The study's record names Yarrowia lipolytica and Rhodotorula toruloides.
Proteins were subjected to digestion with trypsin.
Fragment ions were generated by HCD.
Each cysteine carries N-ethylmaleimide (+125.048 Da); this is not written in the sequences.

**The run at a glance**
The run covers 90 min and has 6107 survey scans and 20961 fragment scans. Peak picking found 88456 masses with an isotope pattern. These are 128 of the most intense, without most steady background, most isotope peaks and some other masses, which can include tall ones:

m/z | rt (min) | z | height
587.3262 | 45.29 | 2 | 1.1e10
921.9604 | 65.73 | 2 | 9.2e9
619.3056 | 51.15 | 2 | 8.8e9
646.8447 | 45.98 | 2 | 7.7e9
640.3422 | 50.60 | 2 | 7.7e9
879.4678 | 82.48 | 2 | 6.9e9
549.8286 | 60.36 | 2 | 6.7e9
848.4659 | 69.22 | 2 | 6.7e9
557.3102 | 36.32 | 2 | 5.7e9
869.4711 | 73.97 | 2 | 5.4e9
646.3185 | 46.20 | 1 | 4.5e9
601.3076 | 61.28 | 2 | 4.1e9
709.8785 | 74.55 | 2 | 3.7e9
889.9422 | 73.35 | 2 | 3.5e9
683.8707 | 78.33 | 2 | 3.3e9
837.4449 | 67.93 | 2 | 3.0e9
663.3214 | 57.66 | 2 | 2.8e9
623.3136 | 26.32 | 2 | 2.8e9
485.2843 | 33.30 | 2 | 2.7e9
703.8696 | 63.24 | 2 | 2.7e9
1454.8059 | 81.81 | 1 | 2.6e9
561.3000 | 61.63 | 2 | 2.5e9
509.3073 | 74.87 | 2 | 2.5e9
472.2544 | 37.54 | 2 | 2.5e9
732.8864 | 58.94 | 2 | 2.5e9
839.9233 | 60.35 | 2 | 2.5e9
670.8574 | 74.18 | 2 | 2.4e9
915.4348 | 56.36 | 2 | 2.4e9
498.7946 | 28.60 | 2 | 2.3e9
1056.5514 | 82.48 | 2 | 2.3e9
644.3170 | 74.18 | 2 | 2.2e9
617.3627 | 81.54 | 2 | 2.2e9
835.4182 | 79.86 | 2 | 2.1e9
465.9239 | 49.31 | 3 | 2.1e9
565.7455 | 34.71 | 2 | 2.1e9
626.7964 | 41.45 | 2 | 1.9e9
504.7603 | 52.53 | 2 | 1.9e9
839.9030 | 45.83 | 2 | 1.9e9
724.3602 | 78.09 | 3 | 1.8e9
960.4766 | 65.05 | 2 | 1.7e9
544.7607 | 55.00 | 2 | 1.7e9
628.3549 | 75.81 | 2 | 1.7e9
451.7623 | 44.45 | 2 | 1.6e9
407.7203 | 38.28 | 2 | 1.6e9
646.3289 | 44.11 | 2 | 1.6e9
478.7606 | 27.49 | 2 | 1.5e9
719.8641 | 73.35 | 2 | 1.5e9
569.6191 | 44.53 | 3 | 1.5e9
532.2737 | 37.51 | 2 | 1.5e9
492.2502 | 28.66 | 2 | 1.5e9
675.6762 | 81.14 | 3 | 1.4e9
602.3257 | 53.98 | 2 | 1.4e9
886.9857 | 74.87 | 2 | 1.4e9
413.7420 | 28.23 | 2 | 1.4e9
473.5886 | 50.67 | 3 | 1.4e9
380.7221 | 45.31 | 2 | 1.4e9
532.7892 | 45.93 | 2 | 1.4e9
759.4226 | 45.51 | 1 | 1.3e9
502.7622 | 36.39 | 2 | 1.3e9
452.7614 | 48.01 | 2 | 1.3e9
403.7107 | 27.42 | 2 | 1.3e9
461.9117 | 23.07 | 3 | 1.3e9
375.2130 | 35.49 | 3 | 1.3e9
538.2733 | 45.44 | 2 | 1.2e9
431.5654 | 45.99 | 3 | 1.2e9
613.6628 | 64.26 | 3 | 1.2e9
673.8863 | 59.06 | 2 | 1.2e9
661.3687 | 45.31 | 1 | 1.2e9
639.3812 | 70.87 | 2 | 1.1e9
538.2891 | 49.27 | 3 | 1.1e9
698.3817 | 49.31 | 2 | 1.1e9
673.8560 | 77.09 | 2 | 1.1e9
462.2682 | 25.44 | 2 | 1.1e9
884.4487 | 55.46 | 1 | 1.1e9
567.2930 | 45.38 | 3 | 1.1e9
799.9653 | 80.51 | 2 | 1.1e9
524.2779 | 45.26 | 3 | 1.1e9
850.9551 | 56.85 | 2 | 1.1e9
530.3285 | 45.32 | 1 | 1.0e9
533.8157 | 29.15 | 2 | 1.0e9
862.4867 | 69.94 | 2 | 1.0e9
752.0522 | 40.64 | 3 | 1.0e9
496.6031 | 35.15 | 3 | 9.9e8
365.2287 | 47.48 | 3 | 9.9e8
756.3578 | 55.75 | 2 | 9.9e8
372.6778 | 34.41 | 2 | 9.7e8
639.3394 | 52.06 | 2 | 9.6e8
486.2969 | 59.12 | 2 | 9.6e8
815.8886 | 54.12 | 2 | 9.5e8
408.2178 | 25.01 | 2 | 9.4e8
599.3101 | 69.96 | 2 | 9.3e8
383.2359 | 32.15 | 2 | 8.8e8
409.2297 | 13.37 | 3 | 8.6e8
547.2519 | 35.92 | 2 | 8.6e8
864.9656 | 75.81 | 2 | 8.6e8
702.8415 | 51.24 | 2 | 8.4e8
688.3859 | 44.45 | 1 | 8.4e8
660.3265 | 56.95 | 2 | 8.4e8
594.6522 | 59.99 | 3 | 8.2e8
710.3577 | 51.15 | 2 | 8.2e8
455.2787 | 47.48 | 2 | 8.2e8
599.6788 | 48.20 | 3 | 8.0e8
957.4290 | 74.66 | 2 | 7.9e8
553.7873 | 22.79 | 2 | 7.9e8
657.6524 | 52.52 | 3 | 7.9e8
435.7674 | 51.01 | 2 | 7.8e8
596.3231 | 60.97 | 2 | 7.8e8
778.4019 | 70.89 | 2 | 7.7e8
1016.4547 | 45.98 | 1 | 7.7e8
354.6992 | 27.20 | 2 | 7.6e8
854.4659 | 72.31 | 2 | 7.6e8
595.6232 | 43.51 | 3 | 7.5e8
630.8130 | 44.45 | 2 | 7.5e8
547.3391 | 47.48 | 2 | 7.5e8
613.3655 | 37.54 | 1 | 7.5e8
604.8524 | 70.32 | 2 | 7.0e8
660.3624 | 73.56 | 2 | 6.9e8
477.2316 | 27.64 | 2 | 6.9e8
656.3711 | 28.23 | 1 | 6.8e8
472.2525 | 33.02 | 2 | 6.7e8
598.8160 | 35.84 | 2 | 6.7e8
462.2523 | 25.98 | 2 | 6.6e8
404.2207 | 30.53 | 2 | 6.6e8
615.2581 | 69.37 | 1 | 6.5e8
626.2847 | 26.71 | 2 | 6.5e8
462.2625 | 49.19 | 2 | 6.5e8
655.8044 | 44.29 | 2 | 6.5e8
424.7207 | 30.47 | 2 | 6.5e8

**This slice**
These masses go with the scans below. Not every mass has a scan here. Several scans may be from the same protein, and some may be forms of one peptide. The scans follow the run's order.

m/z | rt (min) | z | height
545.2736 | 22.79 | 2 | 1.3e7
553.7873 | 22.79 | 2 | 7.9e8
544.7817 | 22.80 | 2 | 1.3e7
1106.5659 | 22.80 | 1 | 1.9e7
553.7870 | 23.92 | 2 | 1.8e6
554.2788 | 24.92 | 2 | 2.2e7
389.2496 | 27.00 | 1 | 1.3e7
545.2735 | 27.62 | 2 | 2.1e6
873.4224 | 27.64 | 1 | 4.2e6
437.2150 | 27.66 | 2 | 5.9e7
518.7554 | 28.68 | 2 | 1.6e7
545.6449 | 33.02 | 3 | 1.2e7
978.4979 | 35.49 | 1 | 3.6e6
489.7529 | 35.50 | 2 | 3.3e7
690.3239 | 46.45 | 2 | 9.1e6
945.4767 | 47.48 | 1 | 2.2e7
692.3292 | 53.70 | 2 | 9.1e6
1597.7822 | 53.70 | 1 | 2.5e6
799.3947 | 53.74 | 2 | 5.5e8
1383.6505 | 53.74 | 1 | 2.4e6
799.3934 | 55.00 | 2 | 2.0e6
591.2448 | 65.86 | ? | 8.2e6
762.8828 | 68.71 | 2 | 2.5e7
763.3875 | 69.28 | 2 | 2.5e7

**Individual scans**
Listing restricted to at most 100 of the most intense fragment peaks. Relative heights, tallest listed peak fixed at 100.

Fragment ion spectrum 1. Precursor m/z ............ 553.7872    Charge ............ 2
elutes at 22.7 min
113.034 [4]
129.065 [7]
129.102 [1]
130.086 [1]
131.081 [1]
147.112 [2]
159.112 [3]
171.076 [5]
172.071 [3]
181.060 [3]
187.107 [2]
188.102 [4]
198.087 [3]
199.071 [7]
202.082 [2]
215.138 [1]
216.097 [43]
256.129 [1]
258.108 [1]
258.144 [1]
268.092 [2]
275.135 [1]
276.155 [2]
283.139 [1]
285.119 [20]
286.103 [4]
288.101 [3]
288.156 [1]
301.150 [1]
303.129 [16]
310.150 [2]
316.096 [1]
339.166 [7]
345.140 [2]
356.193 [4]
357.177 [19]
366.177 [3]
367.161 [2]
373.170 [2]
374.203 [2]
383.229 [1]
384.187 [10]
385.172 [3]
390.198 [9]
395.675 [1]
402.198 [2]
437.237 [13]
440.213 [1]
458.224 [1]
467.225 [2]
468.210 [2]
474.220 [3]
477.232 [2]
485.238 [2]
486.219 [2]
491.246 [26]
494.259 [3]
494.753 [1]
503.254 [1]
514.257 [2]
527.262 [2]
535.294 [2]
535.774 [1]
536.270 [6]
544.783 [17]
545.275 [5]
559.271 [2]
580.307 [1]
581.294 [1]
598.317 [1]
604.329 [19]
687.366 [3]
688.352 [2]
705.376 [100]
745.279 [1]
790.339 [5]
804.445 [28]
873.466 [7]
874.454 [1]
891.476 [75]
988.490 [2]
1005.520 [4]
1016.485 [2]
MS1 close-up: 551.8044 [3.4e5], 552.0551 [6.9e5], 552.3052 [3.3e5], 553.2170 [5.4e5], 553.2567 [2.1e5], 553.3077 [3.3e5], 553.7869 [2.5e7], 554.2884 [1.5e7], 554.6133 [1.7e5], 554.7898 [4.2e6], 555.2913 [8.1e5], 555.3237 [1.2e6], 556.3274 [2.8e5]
Peak identities: y1-H2O at 129.102, y1-NH3 at 130.086, y1 at 147.112, int. SV-CO at 159.112, int. SV at 187.107, a2 at 188.102, b2-H2O at 198.087, b2-NH3 at 199.071, int. NS at 202.082, int. TI at 215.138, b2 at 216.097, y2-H2O at 258.144, a3 at 275.135, y2 at 276.155, int. NSV-H2O at 283.139, b3-H2O at 285.119, b3-NH3 at 286.103, int. SVT at 288.156, int. NSV at 301.150, b3 at 303.129, int. TNE at 345.140, y3-NH3 at 373.170, a4 at 374.203, b4-H2O at 384.187, b4-NH3 at 385.172, y3 at 390.198, b4 at 402.198, y8-H2O++ at 437.237, int. ITNE at 458.224, y4-NH3 at 474.220, b5-H2O at 485.238, b5-NH3 at 486.219, y4 at 491.246, y9-H2O++ at 494.259, y9-NH3++ at 494.753, parent-H2O++ at 544.783, parent-NH3++ at 545.275, b6-H2O at 598.317, y5 at 604.329, y6-H2O at 687.366, y6-NH3 at 688.352, y6 at 705.376, y7 at 804.445, y8-H2O at 873.466, y8-NH3 at 874.454, y8 at 891.476, y9-NH3 at 988.490, y9 at 1005.520
Ranking: {"TNSVTITNEK": "99%"}
Protein: non-chaperonin molecular chaperone ATPase (FGENESH: predicted gene_1.540, A0A0K3C4V2)

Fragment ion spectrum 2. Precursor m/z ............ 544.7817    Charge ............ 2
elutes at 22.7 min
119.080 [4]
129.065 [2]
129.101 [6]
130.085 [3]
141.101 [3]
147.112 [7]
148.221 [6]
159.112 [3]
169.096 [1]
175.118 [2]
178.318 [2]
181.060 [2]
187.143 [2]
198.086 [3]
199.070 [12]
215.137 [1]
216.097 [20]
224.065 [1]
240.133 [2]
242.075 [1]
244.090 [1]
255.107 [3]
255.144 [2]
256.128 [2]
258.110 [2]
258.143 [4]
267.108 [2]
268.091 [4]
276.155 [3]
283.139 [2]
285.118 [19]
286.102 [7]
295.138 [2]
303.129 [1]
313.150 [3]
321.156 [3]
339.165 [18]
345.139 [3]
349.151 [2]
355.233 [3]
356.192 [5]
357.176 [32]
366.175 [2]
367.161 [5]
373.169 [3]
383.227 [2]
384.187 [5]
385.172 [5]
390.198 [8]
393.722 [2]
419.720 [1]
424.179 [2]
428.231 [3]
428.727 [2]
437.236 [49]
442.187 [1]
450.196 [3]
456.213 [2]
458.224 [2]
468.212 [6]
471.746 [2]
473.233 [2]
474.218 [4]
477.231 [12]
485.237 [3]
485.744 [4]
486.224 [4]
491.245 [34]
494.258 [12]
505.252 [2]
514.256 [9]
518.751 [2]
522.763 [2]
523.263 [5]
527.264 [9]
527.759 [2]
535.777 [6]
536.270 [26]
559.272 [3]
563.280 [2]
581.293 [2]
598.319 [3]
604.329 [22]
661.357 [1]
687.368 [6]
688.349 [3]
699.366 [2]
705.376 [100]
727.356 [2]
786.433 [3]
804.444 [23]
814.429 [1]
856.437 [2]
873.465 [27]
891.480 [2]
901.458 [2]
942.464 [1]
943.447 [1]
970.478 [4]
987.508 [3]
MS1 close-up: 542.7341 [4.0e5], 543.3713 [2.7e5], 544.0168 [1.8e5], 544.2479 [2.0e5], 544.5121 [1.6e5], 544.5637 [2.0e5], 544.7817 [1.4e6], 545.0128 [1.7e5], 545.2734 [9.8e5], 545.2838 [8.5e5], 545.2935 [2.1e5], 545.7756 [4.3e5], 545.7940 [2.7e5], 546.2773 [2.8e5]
Against scan 1, this peptide measures about 18.01 Da lighter. Shared peaks include scan 1's b2, y1, y2, y3, y4, y5, y6 and y7. Moved by the same mass: scan 1's b3 to 285.118, b4 to 384.187, y8 to 873.465, y9 to 987.508.
Peak identities: y1-H2O at 129.101, y1-NH3 at 130.085, int. S(-h2o)V-CO at 141.101, y1 at 147.112, int. S(-h2o)V at 169.096, int. TI-CO at 187.143, b2-H2O at 198.086, b2-NH3 at 199.070, int. TI at 215.137, b2 at 216.097, int. NE at 244.090, y2-H2O at 258.143, b3-H2O at 267.108, b3-NH3 at 268.091, y2 at 276.155, int. NS(-h2o)V at 283.139, b3 at 285.118, int. TNE at 345.139, a4 at 356.192, b4-H2O at 366.175, b4-NH3 at 367.161, y3-NH3 at 373.169, int. S(-h2o)VTI at 383.227, b4 at 384.187, y3 at 390.198, y7-H2O++ at 393.722, y8-H2O++ at 428.231, y8-NH3++ at 428.727, y8++ at 437.236, int. ITNE at 458.224, b5-NH3 at 468.212, y4-H2O at 473.233, y4-NH3 at 474.218, b5 at 485.237, y9-NH3++ at 485.744, y4 at 491.245, y9++ at 494.258, parent-H2O++ at 535.777, parent-NH3++ at 536.270, b6-NH3 at 581.293, b6 at 598.319, y5 at 604.329, y6-H2O at 687.368, y6-NH3 at 688.349, b7 at 699.366, y6 at 705.376, y7-H2O at 786.433, y7 at 804.444, y8-NH3 at 856.437, y8 at 873.465, y9-NH3 at 970.478, y9 at 987.508
Ranking: {"TNS(-h2o)VTITNEK": "90%"}
Protein: non-chaperonin molecular chaperone ATPase (FGENESH: predicted gene_1.540, A0A0K3C4V2)

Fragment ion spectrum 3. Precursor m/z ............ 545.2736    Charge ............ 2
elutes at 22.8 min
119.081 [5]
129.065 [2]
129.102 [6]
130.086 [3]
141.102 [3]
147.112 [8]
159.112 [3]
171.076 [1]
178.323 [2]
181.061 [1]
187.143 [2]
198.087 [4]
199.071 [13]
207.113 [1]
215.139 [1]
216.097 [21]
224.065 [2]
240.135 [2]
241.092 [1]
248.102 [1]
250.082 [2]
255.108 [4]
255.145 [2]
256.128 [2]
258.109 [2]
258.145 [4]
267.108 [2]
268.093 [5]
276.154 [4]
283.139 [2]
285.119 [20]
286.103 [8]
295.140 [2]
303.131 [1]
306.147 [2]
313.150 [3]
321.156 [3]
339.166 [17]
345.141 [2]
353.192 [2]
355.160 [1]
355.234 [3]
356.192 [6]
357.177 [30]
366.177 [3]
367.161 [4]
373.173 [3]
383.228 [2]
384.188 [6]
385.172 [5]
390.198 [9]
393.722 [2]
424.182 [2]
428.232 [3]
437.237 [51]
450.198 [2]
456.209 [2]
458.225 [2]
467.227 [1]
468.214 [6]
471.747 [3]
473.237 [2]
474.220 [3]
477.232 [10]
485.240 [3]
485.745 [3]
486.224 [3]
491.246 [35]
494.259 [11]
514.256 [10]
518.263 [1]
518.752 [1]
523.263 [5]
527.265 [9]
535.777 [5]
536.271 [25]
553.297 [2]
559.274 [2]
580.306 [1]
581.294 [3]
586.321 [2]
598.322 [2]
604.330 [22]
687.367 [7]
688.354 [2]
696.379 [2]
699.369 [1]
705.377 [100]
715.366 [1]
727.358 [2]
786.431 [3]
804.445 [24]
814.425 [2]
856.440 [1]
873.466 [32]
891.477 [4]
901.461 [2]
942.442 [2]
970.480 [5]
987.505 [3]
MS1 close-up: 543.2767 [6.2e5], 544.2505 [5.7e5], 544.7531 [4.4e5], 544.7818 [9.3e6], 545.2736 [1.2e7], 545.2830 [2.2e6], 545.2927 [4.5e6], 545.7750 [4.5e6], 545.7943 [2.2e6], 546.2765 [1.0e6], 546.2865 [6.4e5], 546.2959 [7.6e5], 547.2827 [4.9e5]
Compared with scan 1, this peptide measures about 17.03 Da lighter. Recurring here: scan 1's y1, y2, y3, y4, y5, y6, y7 and y8. Moved by the same mass: that scan's b2 to 199.071, b3 to 286.103, b4 to 385.172.
Peak identities: y1-H2O at 129.102, y1-NH3 at 130.086, y1 at 147.112, a2 at 171.076, b2-H2O at 181.061, int. TI-CO at 187.143, int. TN-H2O at 198.087, b2 at 199.071, int. TI at 215.139, int. TN at 216.097, a3 at 258.109, y2-H2O at 258.145, b3-H2O at 268.093, y2 at 276.154, b3 at 286.103, int. TNE at 345.141, y6++ at 353.192, a4 at 357.177, b4-H2O at 367.161, y3-NH3 at 373.173, b4 at 385.172, y3 at 390.198, y7-H2O++ at 393.722, y8-H2O++ at 437.237, a5 at 458.225, y4-H2O at 473.237, y4-NH3 at 474.220, y9-H2O++ at 485.745, b5 at 486.224, y4 at 491.246, parent-H2O++ at 536.271, b6-H2O at 581.294, y5-H2O at 586.321, y5 at 604.330, y6-H2O at 687.367, y6-NH3 at 688.354, y6 at 705.377, y7-H2O at 786.431, y7 at 804.445, y8-H2O at 873.466, y8 at 891.477, y9-H2O at 970.480
Ranking: {"TN(-nh3)SVTITNEK": "70%"}
Protein: non-chaperonin molecular chaperone ATPase (FGENESH: predicted gene_1.540, A0A0K3C4V2), if the peptide is right

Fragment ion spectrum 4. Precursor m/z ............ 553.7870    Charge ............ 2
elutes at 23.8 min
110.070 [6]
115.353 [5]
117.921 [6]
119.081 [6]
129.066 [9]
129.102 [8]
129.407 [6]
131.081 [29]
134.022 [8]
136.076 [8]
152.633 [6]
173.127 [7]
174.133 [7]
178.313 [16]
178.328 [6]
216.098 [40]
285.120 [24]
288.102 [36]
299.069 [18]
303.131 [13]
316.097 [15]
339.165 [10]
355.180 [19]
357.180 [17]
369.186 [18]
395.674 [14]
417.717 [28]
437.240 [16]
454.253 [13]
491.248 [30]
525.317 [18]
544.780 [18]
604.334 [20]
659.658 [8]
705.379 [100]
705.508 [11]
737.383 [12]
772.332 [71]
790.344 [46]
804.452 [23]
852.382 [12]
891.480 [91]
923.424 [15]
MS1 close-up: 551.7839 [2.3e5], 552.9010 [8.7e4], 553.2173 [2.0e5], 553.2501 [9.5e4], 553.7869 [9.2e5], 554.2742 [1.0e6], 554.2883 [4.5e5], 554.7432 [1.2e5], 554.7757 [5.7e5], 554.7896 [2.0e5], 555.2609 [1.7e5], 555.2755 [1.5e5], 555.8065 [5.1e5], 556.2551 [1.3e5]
Same precursor as scan 1. The peaks in common include scan 1's b2, b3, y4, y5, y6, y7 and y8.
Peak identities: y1-H2O at 129.102, b2 at 216.098, b3-H2O at 285.120, b3 at 303.131, y8-H2O++ at 437.240, y4 at 491.248, parent-H2O++ at 544.780, y5 at 604.334, y6 at 705.379, y7 at 804.452, y8 at 891.480
Ranking: {"TNSVTITNEK": "99%"}
Protein: non-chaperonin molecular chaperone ATPase (FGENESH: predicted gene_1.540, A0A0K3C4V2)

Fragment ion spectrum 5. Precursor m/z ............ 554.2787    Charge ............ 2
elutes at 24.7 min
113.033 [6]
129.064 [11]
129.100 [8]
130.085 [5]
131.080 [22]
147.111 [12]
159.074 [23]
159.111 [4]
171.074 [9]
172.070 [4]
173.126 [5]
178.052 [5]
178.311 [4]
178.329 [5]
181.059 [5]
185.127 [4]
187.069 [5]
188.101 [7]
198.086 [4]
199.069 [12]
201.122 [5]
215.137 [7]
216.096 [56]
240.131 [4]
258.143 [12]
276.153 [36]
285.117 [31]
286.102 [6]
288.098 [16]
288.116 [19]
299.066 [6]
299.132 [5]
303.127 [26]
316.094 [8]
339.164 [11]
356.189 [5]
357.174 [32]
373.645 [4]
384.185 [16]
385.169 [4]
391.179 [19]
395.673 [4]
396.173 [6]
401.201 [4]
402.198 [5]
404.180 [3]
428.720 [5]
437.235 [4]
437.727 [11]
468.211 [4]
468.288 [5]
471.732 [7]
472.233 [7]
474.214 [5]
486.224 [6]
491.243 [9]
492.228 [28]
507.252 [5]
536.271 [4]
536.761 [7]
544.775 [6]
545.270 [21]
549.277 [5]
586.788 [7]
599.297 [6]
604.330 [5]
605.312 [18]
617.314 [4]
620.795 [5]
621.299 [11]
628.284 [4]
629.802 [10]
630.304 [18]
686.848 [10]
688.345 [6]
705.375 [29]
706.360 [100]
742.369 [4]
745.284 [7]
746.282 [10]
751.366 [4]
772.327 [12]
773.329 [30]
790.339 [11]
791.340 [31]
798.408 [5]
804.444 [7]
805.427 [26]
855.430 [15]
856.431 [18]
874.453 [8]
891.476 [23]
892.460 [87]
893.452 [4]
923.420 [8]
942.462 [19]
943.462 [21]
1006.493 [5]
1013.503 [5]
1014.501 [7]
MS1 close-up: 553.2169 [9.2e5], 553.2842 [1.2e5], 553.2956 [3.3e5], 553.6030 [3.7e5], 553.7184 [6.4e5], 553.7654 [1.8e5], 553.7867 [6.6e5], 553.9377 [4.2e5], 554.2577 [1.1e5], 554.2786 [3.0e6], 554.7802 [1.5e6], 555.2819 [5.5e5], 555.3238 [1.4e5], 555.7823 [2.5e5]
Compared with scan 1, the neutral mass is about 0.98 Da heavier. Recurring here: scan 1's b2, b3, b4, y1 and y2. Shifted by that mass: scan 1's y3 to 391.179, y4 to 492.228, y5 to 605.312, y6 to 706.360, y7 to 805.427.
Peak identities: y1-H2O at 129.100, y1-NH3 at 130.085, y1 at 147.111, int. VT-CO at 173.126, a2 at 188.101, b2-H2O at 198.086, b2-NH3 at 199.069, int. VT at 201.122, int. TI at 215.137, b2 at 216.096, y2-H2O at 258.143, y2 at 276.153, b3-H2O at 285.117, b3-NH3 at 286.102, b3 at 303.127, b4-H2O at 384.185, b4-NH3 at 385.169, y3 at 391.179, b4 at 402.198, y8-H2O++ at 437.727, y4-H2O at 474.214, b5-NH3 at 486.224, y4 at 492.228, parent-H2O++ at 545.270, b6-NH3 at 599.297, y5 at 605.312, y6-H2O at 688.345, y6 at 706.360, y7 at 805.427, y8-H2O at 874.453, y8 at 892.460, y9 at 1006.493
Ranking: {"TNSVTITN(deam)EK": "99%"}
Protein: non-chaperonin molecular chaperone ATPase (FGENESH: predicted gene_1.540, A0A0K3C4V2)

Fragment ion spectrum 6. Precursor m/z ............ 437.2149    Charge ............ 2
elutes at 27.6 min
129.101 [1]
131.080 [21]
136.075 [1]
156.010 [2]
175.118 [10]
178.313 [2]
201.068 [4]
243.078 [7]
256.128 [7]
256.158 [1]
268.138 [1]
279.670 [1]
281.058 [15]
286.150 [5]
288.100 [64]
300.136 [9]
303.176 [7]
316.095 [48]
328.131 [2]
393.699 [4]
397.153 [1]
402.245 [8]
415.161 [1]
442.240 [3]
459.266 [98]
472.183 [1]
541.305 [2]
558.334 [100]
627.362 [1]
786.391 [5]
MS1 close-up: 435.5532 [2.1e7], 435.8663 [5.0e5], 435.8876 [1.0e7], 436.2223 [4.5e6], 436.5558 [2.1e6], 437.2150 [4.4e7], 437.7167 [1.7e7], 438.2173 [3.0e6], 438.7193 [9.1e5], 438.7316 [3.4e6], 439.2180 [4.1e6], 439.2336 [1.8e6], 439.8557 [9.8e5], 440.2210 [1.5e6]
Peak identities: y1 at 175.118, y5++ at 279.670, y2-NH3 at 286.150, a2 at 288.100, int. CV-CO at 300.136, y2 at 303.176, b2 at 316.095, int. CV at 328.131, y6++ at 393.699, b3-H2O at 397.153, y3 at 402.245, b3 at 415.161, y4-NH3 at 442.240, y4 at 459.266, b4 at 472.183, y5-NH3 at 541.305, y5 at 558.334, y6 at 786.391
Ranking: {"SCVGVQR": "99%"}
Protein: non-chaperonin molecular chaperone ATPase (FGENESH: predicted gene_1.540, A0A0K3C4V2)

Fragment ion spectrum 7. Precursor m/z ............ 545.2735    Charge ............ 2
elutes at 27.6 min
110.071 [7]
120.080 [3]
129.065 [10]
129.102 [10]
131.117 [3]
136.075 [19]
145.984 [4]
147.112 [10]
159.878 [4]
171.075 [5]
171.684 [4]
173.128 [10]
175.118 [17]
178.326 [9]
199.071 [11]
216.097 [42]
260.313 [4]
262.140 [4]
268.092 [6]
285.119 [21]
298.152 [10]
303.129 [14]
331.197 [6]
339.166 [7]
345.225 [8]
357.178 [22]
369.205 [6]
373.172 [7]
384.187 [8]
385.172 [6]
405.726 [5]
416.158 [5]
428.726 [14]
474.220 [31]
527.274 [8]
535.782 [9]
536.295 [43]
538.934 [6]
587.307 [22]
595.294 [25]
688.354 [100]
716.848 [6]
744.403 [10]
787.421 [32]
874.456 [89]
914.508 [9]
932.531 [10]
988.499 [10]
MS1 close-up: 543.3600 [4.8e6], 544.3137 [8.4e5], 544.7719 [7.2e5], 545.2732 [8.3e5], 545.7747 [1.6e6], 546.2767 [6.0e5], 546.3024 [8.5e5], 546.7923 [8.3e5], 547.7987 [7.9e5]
Against scan 4, this peptide measures about 17.03 Da lighter. The peaks in common include that scan's b2 and b3. Shifted by that mass: scan 4's y4 to 474.220, y5 to 587.307, y6 to 688.354, y7 to 787.421, y8 to 874.456.
Peak identities: y1-H2O at 129.102, y1 at 147.112, b2-NH3 at 199.071, b2 at 216.097, b3-H2O at 285.119, b3 at 303.129, y3 at 373.172, b4-H2O at 384.187, b4-NH3 at 385.172, y8-H2O++ at 428.726, y4 at 474.220, y5 at 587.307, y6 at 688.354, y7 at 787.421, y8 at 874.456, y9 at 988.499
Ranking: {"TNSVTITN(-nh3)EK": "75%"}
Protein: non-chaperonin molecular chaperone ATPase (FGENESH: predicted gene_1.540, A0A0K3C4V2), if the peptide is right

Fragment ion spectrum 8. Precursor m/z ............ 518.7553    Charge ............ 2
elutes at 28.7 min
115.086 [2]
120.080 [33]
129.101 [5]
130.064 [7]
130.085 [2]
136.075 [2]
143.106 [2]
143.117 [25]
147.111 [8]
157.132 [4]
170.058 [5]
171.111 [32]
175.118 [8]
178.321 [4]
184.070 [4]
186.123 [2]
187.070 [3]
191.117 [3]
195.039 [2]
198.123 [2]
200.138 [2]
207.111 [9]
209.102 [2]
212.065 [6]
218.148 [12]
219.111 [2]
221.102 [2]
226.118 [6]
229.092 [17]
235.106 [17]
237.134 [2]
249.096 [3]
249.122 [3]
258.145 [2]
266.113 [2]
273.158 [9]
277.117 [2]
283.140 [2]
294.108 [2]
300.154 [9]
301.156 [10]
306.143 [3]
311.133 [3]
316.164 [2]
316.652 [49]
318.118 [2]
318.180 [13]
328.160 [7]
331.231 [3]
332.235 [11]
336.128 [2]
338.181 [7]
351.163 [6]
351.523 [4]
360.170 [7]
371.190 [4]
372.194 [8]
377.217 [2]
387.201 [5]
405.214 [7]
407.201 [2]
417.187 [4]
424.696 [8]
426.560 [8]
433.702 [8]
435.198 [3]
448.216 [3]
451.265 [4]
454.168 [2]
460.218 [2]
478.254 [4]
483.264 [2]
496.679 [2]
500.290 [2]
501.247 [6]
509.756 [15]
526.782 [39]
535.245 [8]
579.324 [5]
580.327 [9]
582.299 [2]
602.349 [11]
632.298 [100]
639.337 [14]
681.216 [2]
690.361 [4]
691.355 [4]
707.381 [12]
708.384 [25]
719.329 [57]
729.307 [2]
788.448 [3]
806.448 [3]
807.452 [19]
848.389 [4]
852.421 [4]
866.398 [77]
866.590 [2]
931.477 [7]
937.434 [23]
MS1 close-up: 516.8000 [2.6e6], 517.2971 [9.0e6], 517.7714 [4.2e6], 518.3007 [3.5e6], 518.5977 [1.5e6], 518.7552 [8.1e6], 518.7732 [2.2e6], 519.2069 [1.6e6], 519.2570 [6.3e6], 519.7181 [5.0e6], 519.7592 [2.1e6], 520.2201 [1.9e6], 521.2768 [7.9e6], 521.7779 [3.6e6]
Peak identities: imm. F at 120.080, a2 at 143.117, b2 at 171.111, y1 at 175.118, int. GE at 187.070, int. AF-CO at 191.117, int. FS-CO at 207.111, int. AF at 219.111, int. FS at 235.106, int. AFS at 306.143, y6++ at 316.652, b3 at 318.180, y7-H2O++ at 351.163, y7++ at 360.170, a4 at 377.217, b4-H2O at 387.201, b4 at 405.214, y8-H2O++ at 424.696, y8++ at 433.702, y4 at 448.216, y9-H2O++ at 460.218, y5 at 535.245, y6 at 632.298, y7 at 719.329, y8-H2O at 848.389, y8 at 866.398, y9 at 937.434
Ranking: {"VAFSPSSGER": "99%"}
Protein: non-chaperonin molecular chaperone ATPase (FGENESH: predicted gene_1.540, A0A0K3C4V2)

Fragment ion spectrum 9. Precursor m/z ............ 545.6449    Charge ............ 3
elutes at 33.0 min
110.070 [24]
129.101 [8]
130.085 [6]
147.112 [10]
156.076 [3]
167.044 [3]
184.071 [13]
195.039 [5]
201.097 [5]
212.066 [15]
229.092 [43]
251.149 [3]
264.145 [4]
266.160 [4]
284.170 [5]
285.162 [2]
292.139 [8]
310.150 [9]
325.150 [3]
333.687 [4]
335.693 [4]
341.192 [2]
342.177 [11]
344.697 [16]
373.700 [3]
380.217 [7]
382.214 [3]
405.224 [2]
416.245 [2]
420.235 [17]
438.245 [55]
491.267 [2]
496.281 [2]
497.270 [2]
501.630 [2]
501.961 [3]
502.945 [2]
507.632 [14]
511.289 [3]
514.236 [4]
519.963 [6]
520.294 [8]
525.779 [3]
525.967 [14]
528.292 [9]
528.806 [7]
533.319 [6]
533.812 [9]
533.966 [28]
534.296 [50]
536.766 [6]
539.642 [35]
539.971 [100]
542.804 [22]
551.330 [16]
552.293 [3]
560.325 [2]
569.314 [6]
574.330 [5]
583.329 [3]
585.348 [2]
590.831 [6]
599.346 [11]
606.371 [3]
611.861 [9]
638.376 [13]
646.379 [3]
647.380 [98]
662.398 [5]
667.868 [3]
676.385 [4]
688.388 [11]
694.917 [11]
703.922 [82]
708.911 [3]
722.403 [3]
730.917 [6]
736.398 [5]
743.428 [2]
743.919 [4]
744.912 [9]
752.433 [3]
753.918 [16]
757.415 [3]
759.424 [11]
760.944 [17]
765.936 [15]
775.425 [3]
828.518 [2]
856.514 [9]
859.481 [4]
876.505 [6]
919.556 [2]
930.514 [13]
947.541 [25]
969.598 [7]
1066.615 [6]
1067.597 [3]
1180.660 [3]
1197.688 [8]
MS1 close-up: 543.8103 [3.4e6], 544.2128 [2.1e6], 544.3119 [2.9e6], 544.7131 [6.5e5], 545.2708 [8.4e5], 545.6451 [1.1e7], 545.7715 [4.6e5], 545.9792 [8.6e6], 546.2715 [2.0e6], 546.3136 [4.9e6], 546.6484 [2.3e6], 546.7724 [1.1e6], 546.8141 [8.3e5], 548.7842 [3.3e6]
Peak identities: imm. H at 110.070, y1-H2O at 129.101, y1-NH3 at 130.085, y1 at 147.112, a2 at 201.097, b2-NH3 at 212.066, b2 at 229.092, int. HL at 251.149, y2-H2O at 266.160, y2 at 284.170, b5++ at 285.162, int. PGH at 292.139, b3-NH3 at 325.150, b6++ at 333.687, y3 at 341.192, b3 at 342.177, y6++ at 344.697, b7-NH3++ at 373.700, y7++ at 380.217, b7++ at 382.214, int. HLPG at 405.224, y4-H2O at 420.235, y4 at 438.245, y14+++ at 507.632, y10++ at 533.812, parent-H2O+++ at 539.642, parent-NH3+++ at 539.971, b10++ at 542.804, y5 at 551.330, b5-NH3 at 552.293, b5 at 569.314, b11-NH3++ at 590.831, b11++ at 599.346, y11++ at 611.861, y12++ at 647.380, b13-NH3++ at 667.868, b13++ at 676.385, y6 at 688.388, y13++ at 703.922, b14-NH3++ at 736.398, b14++ at 744.912, y14-NH3++ at 752.433, y7 at 759.424, y14++ at 760.944, b8-NH3 at 859.481, b8 at 876.505, b9-NH3 at 930.514, b9 at 947.541, y10 at 1066.615, b11-NH3 at 1180.660, b11 at 1197.688
Ranking: {"NNIARPPIAHLPGHK": "99%"}
Protein: CAF1B/HIR1 beta-propeller domain-containing protein (AAT19DRAFT_10067, A0A2T0A1S0)

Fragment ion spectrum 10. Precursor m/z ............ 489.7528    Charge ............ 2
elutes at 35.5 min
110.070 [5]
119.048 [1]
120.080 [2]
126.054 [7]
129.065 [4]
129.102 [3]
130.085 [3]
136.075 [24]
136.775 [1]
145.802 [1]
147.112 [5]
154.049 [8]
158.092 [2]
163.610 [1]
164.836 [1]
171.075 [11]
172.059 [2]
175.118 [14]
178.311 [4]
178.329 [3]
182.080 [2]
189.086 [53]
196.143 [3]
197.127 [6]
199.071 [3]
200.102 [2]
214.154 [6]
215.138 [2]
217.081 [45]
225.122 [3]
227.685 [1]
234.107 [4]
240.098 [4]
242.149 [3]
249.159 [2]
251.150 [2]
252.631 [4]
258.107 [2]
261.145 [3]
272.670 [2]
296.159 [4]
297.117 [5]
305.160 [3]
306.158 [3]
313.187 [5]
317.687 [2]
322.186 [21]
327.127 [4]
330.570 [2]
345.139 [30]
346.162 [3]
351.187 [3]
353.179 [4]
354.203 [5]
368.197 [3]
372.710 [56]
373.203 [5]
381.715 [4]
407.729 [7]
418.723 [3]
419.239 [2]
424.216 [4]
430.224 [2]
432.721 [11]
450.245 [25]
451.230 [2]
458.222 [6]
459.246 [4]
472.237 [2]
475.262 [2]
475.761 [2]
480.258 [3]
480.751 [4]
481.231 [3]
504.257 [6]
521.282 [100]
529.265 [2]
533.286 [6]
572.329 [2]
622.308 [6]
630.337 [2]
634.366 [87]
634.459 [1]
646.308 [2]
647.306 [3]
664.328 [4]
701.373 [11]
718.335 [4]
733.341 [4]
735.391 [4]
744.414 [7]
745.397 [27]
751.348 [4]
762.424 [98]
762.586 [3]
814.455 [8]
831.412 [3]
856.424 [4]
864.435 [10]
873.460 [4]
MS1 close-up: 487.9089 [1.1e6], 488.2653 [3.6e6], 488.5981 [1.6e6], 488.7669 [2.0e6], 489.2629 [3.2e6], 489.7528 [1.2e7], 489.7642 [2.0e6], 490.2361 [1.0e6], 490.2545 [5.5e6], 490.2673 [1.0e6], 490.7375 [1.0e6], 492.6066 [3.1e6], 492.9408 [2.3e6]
Peak identities: imm. F at 120.080, int. GA at 129.065, y1-NH3 at 158.092, y1 at 175.118, a2 at 189.086, b2-H2O at 199.071, int. QA at 200.102, int. LQ-CO at 214.154, b2 at 217.081, int. EGA-H2O at 240.098, int. LQ at 242.149, y4-NH3++ at 252.631, int. EGA at 258.107, y4++ at 261.145, y2-NH3 at 305.160, int. ALQ at 313.187, y5++ at 317.687, y2 at 322.186, b4-H2O at 327.127, b4 at 345.139, y7-NH3++ at 373.203, y7++ at 381.715, b5 at 458.222, parent-H2O++ at 480.751, y4-NH3 at 504.257, y4 at 521.282, y5 at 634.366, y7-NH3 at 745.397, y7 at 762.424, y8-H2O at 873.460
Ranking: {"SEGALQAFR": "95%"}
Protein: Telomerase reverse transcriptase (YALI1_D15181g, A0A1D8NE89, Yarrowia lipolytica)

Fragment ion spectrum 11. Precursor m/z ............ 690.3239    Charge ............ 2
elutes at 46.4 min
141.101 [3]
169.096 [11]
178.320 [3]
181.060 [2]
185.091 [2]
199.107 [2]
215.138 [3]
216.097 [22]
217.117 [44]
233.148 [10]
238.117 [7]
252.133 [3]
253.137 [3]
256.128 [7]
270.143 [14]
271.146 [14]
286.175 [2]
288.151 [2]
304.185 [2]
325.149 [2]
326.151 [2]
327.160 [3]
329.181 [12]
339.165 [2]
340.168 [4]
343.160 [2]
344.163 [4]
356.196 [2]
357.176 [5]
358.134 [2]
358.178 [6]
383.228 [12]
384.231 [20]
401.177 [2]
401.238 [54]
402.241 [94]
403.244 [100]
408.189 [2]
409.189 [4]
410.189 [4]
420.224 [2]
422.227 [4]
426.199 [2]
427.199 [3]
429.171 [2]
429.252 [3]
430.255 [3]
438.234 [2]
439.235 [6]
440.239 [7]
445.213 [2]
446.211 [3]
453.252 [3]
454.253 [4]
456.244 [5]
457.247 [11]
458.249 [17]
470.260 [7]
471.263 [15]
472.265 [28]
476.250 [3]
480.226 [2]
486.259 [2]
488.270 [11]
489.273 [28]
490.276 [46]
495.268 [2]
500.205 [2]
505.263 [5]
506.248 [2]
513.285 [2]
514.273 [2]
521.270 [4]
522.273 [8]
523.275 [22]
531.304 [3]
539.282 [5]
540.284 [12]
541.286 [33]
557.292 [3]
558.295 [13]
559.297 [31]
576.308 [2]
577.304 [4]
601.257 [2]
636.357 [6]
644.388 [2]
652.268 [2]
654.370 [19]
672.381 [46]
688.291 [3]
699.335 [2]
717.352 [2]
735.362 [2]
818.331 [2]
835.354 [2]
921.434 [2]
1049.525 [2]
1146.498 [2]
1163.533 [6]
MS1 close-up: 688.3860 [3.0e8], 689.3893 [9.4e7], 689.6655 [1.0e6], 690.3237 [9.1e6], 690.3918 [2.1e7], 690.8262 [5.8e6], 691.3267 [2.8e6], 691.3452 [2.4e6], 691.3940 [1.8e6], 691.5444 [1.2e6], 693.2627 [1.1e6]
Peak identities: y2-H2O at 199.107, b2 at 216.097, y2 at 217.117, b3 at 329.181, b4 at 476.250, b7-H2O at 717.352, b7 at 735.362, b9 at 921.434, b11-NH3 at 1146.498, b11 at 1163.533
Ranking: {"SQIFSTAADNQPT": "70%"}
Protein: non-chaperonin molecular chaperone ATPase (FGENESH: predicted gene_1.540, A0A0K3C4V2), if the peptide is right

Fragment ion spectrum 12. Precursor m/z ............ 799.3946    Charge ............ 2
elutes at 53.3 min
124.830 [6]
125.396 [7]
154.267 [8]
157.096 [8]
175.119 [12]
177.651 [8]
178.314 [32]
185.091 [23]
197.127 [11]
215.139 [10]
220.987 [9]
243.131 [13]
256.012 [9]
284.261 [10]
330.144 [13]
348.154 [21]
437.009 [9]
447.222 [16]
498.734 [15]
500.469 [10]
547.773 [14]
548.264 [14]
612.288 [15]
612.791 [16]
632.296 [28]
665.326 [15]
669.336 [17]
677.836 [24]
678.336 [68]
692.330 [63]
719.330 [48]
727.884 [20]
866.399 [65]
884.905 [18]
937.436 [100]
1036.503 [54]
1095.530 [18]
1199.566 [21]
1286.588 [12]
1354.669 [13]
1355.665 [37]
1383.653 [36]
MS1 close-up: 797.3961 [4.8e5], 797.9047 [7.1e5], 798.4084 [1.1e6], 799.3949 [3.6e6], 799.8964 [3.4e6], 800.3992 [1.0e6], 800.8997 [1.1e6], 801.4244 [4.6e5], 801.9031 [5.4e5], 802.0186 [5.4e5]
Compared with scan 8, this peptide measures about 561.28 Da heavier. Recurring here: that scan's y1, y6, y7, y8 and y9.
Peak identities: int. PS-CO at 157.096, y1 at 175.119, int. PS at 185.091, b2-H2O at 197.127, b2 at 215.139, int. PSY-H2O at 330.144, int. PSY at 348.154, int. PSYV at 447.222, y6 at 632.296, int. PSYVAF at 665.326, y13++ at 692.330, y7 at 719.330, y8 at 866.399, y9 at 937.436, y10 at 1036.503, y11 at 1199.566, y12 at 1286.588, y13 at 1383.653
Ranking: {"ITPSYVAFSPSSGER": "99%"}
Protein: non-chaperonin molecular chaperone ATPase (FGENESH: predicted gene_1.540, A0A0K3C4V2)

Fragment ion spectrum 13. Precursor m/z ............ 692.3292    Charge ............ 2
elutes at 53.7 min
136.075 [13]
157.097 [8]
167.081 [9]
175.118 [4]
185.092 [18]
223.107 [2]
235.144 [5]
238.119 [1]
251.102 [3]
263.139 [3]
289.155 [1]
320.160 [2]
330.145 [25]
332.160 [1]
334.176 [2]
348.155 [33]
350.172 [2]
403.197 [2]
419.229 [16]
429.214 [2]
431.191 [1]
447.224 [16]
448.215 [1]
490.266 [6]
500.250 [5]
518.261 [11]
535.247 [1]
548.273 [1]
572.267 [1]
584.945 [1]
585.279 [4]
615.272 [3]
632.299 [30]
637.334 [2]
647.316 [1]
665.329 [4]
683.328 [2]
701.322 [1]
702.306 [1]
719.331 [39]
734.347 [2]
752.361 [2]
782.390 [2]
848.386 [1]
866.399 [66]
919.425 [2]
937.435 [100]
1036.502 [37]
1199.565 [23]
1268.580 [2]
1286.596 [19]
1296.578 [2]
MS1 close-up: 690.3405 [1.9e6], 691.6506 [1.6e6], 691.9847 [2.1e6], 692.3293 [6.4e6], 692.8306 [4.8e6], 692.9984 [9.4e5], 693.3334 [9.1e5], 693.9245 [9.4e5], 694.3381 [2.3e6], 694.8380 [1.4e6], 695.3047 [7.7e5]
Compared with scan 12, the neutral mass is about 214.13 Da lighter. The peaks in common include that scan's y1, y6, y7, y8, y9, y10, y11 and y12.
Peak identities: imm. Y at 136.075, a2 at 157.097, b2-H2O at 167.081, y1 at 175.118, b2 at 185.092, int. SY-CO at 223.107, int. YV-CO at 235.144, int. SY at 251.102, int. YV at 263.139, a3 at 320.160, b3-H2O at 330.145, int. FSP at 332.160, int. YVA at 334.176, b3 at 348.155, int. SYV at 350.172, int. AFSP at 403.197, a4 at 419.229, b4-H2O at 429.214, y4-NH3 at 431.191, b4 at 447.224, y4 at 448.215, a5 at 490.266, b5-H2O at 500.250, b5 at 518.261, y5 at 535.247, y6-NH3 at 615.272, y6 at 632.299, a6 at 637.334, b6-H2O at 647.316, b6 at 665.329, parent-H2O++ at 683.328, y7-H2O at 701.322, y7-NH3 at 702.306, y7 at 719.331, b7-H2O at 734.347, b7 at 752.361, y8-H2O at 848.386, y8 at 866.399, y9-H2O at 919.425, y9 at 937.435, y10 at 1036.502, y11 at 1199.565, y12-H2O at 1268.580, y12 at 1286.596
Ranking: {"PSYVAFSPSSGER": "99%"}
Protein: non-chaperonin molecular chaperone ATPase (FGENESH: predicted gene_1.540, A0A0K3C4V2)

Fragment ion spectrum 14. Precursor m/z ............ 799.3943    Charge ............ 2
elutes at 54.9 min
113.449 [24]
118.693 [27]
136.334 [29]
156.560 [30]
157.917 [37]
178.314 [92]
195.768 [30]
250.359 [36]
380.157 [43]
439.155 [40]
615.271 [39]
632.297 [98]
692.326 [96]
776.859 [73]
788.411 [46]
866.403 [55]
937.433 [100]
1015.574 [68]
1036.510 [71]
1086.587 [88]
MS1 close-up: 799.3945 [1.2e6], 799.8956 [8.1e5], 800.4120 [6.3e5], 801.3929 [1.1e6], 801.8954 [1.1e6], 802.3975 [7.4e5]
Same precursor as scan 12, but 2 min later. The peaks in common include scan 12's y6, y8, y9, y10 and y13++.
Peak identities: y6-NH3 at 615.271, y6 at 632.297, y13++ at 692.326, y8 at 866.403, y9 at 937.433, y10 at 1036.510
Ranking: {"ITPSYVAFSPSSGER": "90%"}
Protein: non-chaperonin molecular chaperone ATPase (FGENESH: predicted gene_1.540, A0A0K3C4V2)

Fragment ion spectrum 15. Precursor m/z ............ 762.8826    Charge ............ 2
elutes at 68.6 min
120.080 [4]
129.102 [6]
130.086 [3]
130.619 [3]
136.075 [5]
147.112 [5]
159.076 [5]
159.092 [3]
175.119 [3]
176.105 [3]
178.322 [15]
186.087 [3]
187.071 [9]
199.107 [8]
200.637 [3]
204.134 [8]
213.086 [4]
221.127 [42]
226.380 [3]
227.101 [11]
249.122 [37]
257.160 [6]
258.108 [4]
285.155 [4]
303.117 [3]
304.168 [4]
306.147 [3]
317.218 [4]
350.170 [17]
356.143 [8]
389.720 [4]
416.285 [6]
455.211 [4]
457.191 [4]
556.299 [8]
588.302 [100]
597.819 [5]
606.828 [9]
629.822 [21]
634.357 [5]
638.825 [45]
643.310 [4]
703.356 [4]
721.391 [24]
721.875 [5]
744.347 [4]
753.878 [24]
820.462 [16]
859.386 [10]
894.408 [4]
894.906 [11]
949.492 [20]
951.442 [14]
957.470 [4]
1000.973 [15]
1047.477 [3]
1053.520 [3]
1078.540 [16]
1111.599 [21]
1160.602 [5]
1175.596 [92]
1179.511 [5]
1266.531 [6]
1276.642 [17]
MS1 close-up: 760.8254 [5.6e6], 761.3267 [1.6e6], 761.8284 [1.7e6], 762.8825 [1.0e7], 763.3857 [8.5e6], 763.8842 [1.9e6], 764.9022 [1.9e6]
Peak identities: imm. F at 120.080, y1-H2O at 129.102, y1-NH3 at 130.086, y1 at 147.112, int. SA at 159.076, int. TP at 199.107, y2 at 204.134, a2 at 221.127, int. PE at 227.101, b2 at 249.122, y3 at 317.218, b3 at 350.170, int. PEE at 356.143, y4 at 416.285, int. PEEV at 455.211, int. TPEE at 457.191, y11-CH4SO++ at 556.299, y11++ at 588.302, y12-CH4SO++ at 606.828, y12-H2O++ at 629.822, y6 at 634.357, y12++ at 638.825, y13-H2O++ at 703.356, y7 at 721.391, parent-H2O++ at 753.878, y8 at 820.462, y9 at 949.492, y10 at 1078.540, y11-CH4SO at 1111.599, y11 at 1175.596, y12 at 1276.642
Ranking: {"TFTPEEVSAM(ox)VLGK": "99%"}
Protein: non-chaperonin molecular chaperone ATPase (FGENESH: predicted gene_1.540, A0A0K3C4V2)

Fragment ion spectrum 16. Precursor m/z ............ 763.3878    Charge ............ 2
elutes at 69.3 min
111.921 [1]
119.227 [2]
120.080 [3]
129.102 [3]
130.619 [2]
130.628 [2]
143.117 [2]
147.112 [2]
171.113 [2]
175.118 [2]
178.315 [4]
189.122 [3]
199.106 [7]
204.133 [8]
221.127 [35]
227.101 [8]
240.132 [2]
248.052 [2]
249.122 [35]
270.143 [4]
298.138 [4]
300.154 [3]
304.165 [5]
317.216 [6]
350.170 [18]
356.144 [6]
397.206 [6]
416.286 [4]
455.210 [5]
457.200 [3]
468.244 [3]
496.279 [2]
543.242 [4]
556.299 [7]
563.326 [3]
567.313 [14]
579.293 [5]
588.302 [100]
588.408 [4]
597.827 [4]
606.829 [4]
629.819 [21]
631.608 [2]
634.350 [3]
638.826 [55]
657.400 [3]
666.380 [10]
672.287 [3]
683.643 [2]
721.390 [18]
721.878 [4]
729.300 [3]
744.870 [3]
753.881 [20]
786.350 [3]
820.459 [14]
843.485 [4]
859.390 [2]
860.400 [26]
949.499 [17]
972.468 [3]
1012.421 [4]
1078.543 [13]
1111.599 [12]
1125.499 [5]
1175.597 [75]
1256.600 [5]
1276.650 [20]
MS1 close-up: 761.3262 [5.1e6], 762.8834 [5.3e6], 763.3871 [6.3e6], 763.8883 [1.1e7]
Peak identities: imm. F at 120.080, y1-H2O at 129.102, int. LG-CO at 143.117, y1 at 147.112, int. LG at 171.113, int. TP at 199.106, y2 at 204.133, a2 at 221.127, int. PE at 227.101, b2 at 249.122, y3 at 317.216, b3 at 350.170, int. PEE at 356.144, y4 at 416.286, int. PEEV at 455.210, y11-CH4SO++ at 556.299, y5 at 563.326, y11-H2O++ at 579.293, y11++ at 588.302, y12-CH4SO++ at 606.829, y12-H2O++ at 629.819, y12++ at 638.826, y7 at 721.390, parent-H2O++ at 753.881, y8 at 820.459, y9 at 949.499, y10 at 1078.543, y11-CH4SO at 1111.599, y11 at 1175.597, y12 at 1276.650
Ranking: {"TFTPEEVSAM(ox)VLGK picked at isotope +1": "99%"}
Protein: non-chaperonin molecular chaperone ATPase (FGENESH: predicted gene_1.540, A0A0K3C4V2)

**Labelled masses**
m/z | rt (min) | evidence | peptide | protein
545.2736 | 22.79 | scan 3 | TN(-nh3)SVTITNEK (uncertain) | non-chaperonin molecular chaperone ATPase (A0A0K3C4V2), if the peptide is right
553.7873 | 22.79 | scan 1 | TNSVTITNEK | non-chaperonin molecular chaperone ATPase (A0A0K3C4V2)
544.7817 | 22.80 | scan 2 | TNS(-h2o)VTITNEK | non-chaperonin molecular chaperone ATPase (A0A0K3C4V2)
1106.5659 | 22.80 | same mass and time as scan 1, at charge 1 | TNSVTITNEK | non-chaperonin molecular chaperone ATPase (A0A0K3C4V2)
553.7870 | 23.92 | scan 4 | TNSVTITNEK | non-chaperonin molecular chaperone ATPase (A0A0K3C4V2)
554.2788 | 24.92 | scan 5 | TNSVTITN(deam)EK | non-chaperonin molecular chaperone ATPase (A0A0K3C4V2)
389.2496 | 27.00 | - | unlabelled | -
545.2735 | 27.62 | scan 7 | TNSVTITN(-nh3)EK (uncertain) | non-chaperonin molecular chaperone ATPase (A0A0K3C4V2), if the peptide is right
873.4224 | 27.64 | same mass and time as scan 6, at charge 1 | SCVGVQR | non-chaperonin molecular chaperone ATPase (A0A0K3C4V2)
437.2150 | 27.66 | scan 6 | SCVGVQR | non-chaperonin molecular chaperone ATPase (A0A0K3C4V2)
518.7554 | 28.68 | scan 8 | VAFSPSSGER | non-chaperonin molecular chaperone ATPase (A0A0K3C4V2)
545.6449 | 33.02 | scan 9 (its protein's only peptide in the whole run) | NNIARPPIAHLPGHK | CAF1B/HIR1 beta-propeller domain-containing protein (A0A2T0A1S0) (rests on one peptide)
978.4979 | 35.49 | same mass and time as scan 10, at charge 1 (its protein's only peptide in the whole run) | SEGALQAFR | Telomerase reverse transcriptase (A0A1D8NE89) (rests on one peptide)
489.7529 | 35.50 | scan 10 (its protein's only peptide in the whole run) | SEGALQAFR | Telomerase reverse transcriptase (A0A1D8NE89) (rests on one peptide)
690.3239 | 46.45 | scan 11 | SQIFSTAADNQPT (uncertain) | non-chaperonin molecular chaperone ATPase (A0A0K3C4V2), if the peptide is right
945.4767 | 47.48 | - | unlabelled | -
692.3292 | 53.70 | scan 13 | PSYVAFSPSSGER | non-chaperonin molecular chaperone ATPase (A0A0K3C4V2)
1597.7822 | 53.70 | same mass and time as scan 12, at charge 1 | ITPSYVAFSPSSGER | non-chaperonin molecular chaperone ATPase (A0A0K3C4V2)
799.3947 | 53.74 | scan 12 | ITPSYVAFSPSSGER | non-chaperonin molecular chaperone ATPase (A0A0K3C4V2)
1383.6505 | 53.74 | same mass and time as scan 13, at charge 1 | PSYVAFSPSSGER | non-chaperonin molecular chaperone ATPase (A0A0K3C4V2)
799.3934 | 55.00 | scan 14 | ITPSYVAFSPSSGER | non-chaperonin molecular chaperone ATPase (A0A0K3C4V2)
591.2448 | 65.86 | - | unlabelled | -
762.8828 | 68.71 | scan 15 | TFTPEEVSAM(ox)VLGK | non-chaperonin molecular chaperone ATPase (A0A0K3C4V2)
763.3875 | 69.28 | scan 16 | TFTPEEVSAM(ox)VLGK picked at isotope +1 | non-chaperonin molecular chaperone ATPase (A0A0K3C4V2)

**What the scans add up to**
- Scans 1, 2, 4, 5, 6, 8, 12, 13, 14, 15 and 16: 6 peptides of non-chaperonin molecular chaperone ATPase (FGENESH: predicted gene_1.540, A0A0K3C4V2). These scans cover residues 41-47, 62-76, 141-154 and 524-533 of its 658 residues. Scans 3, 7 and 11 may belong here too.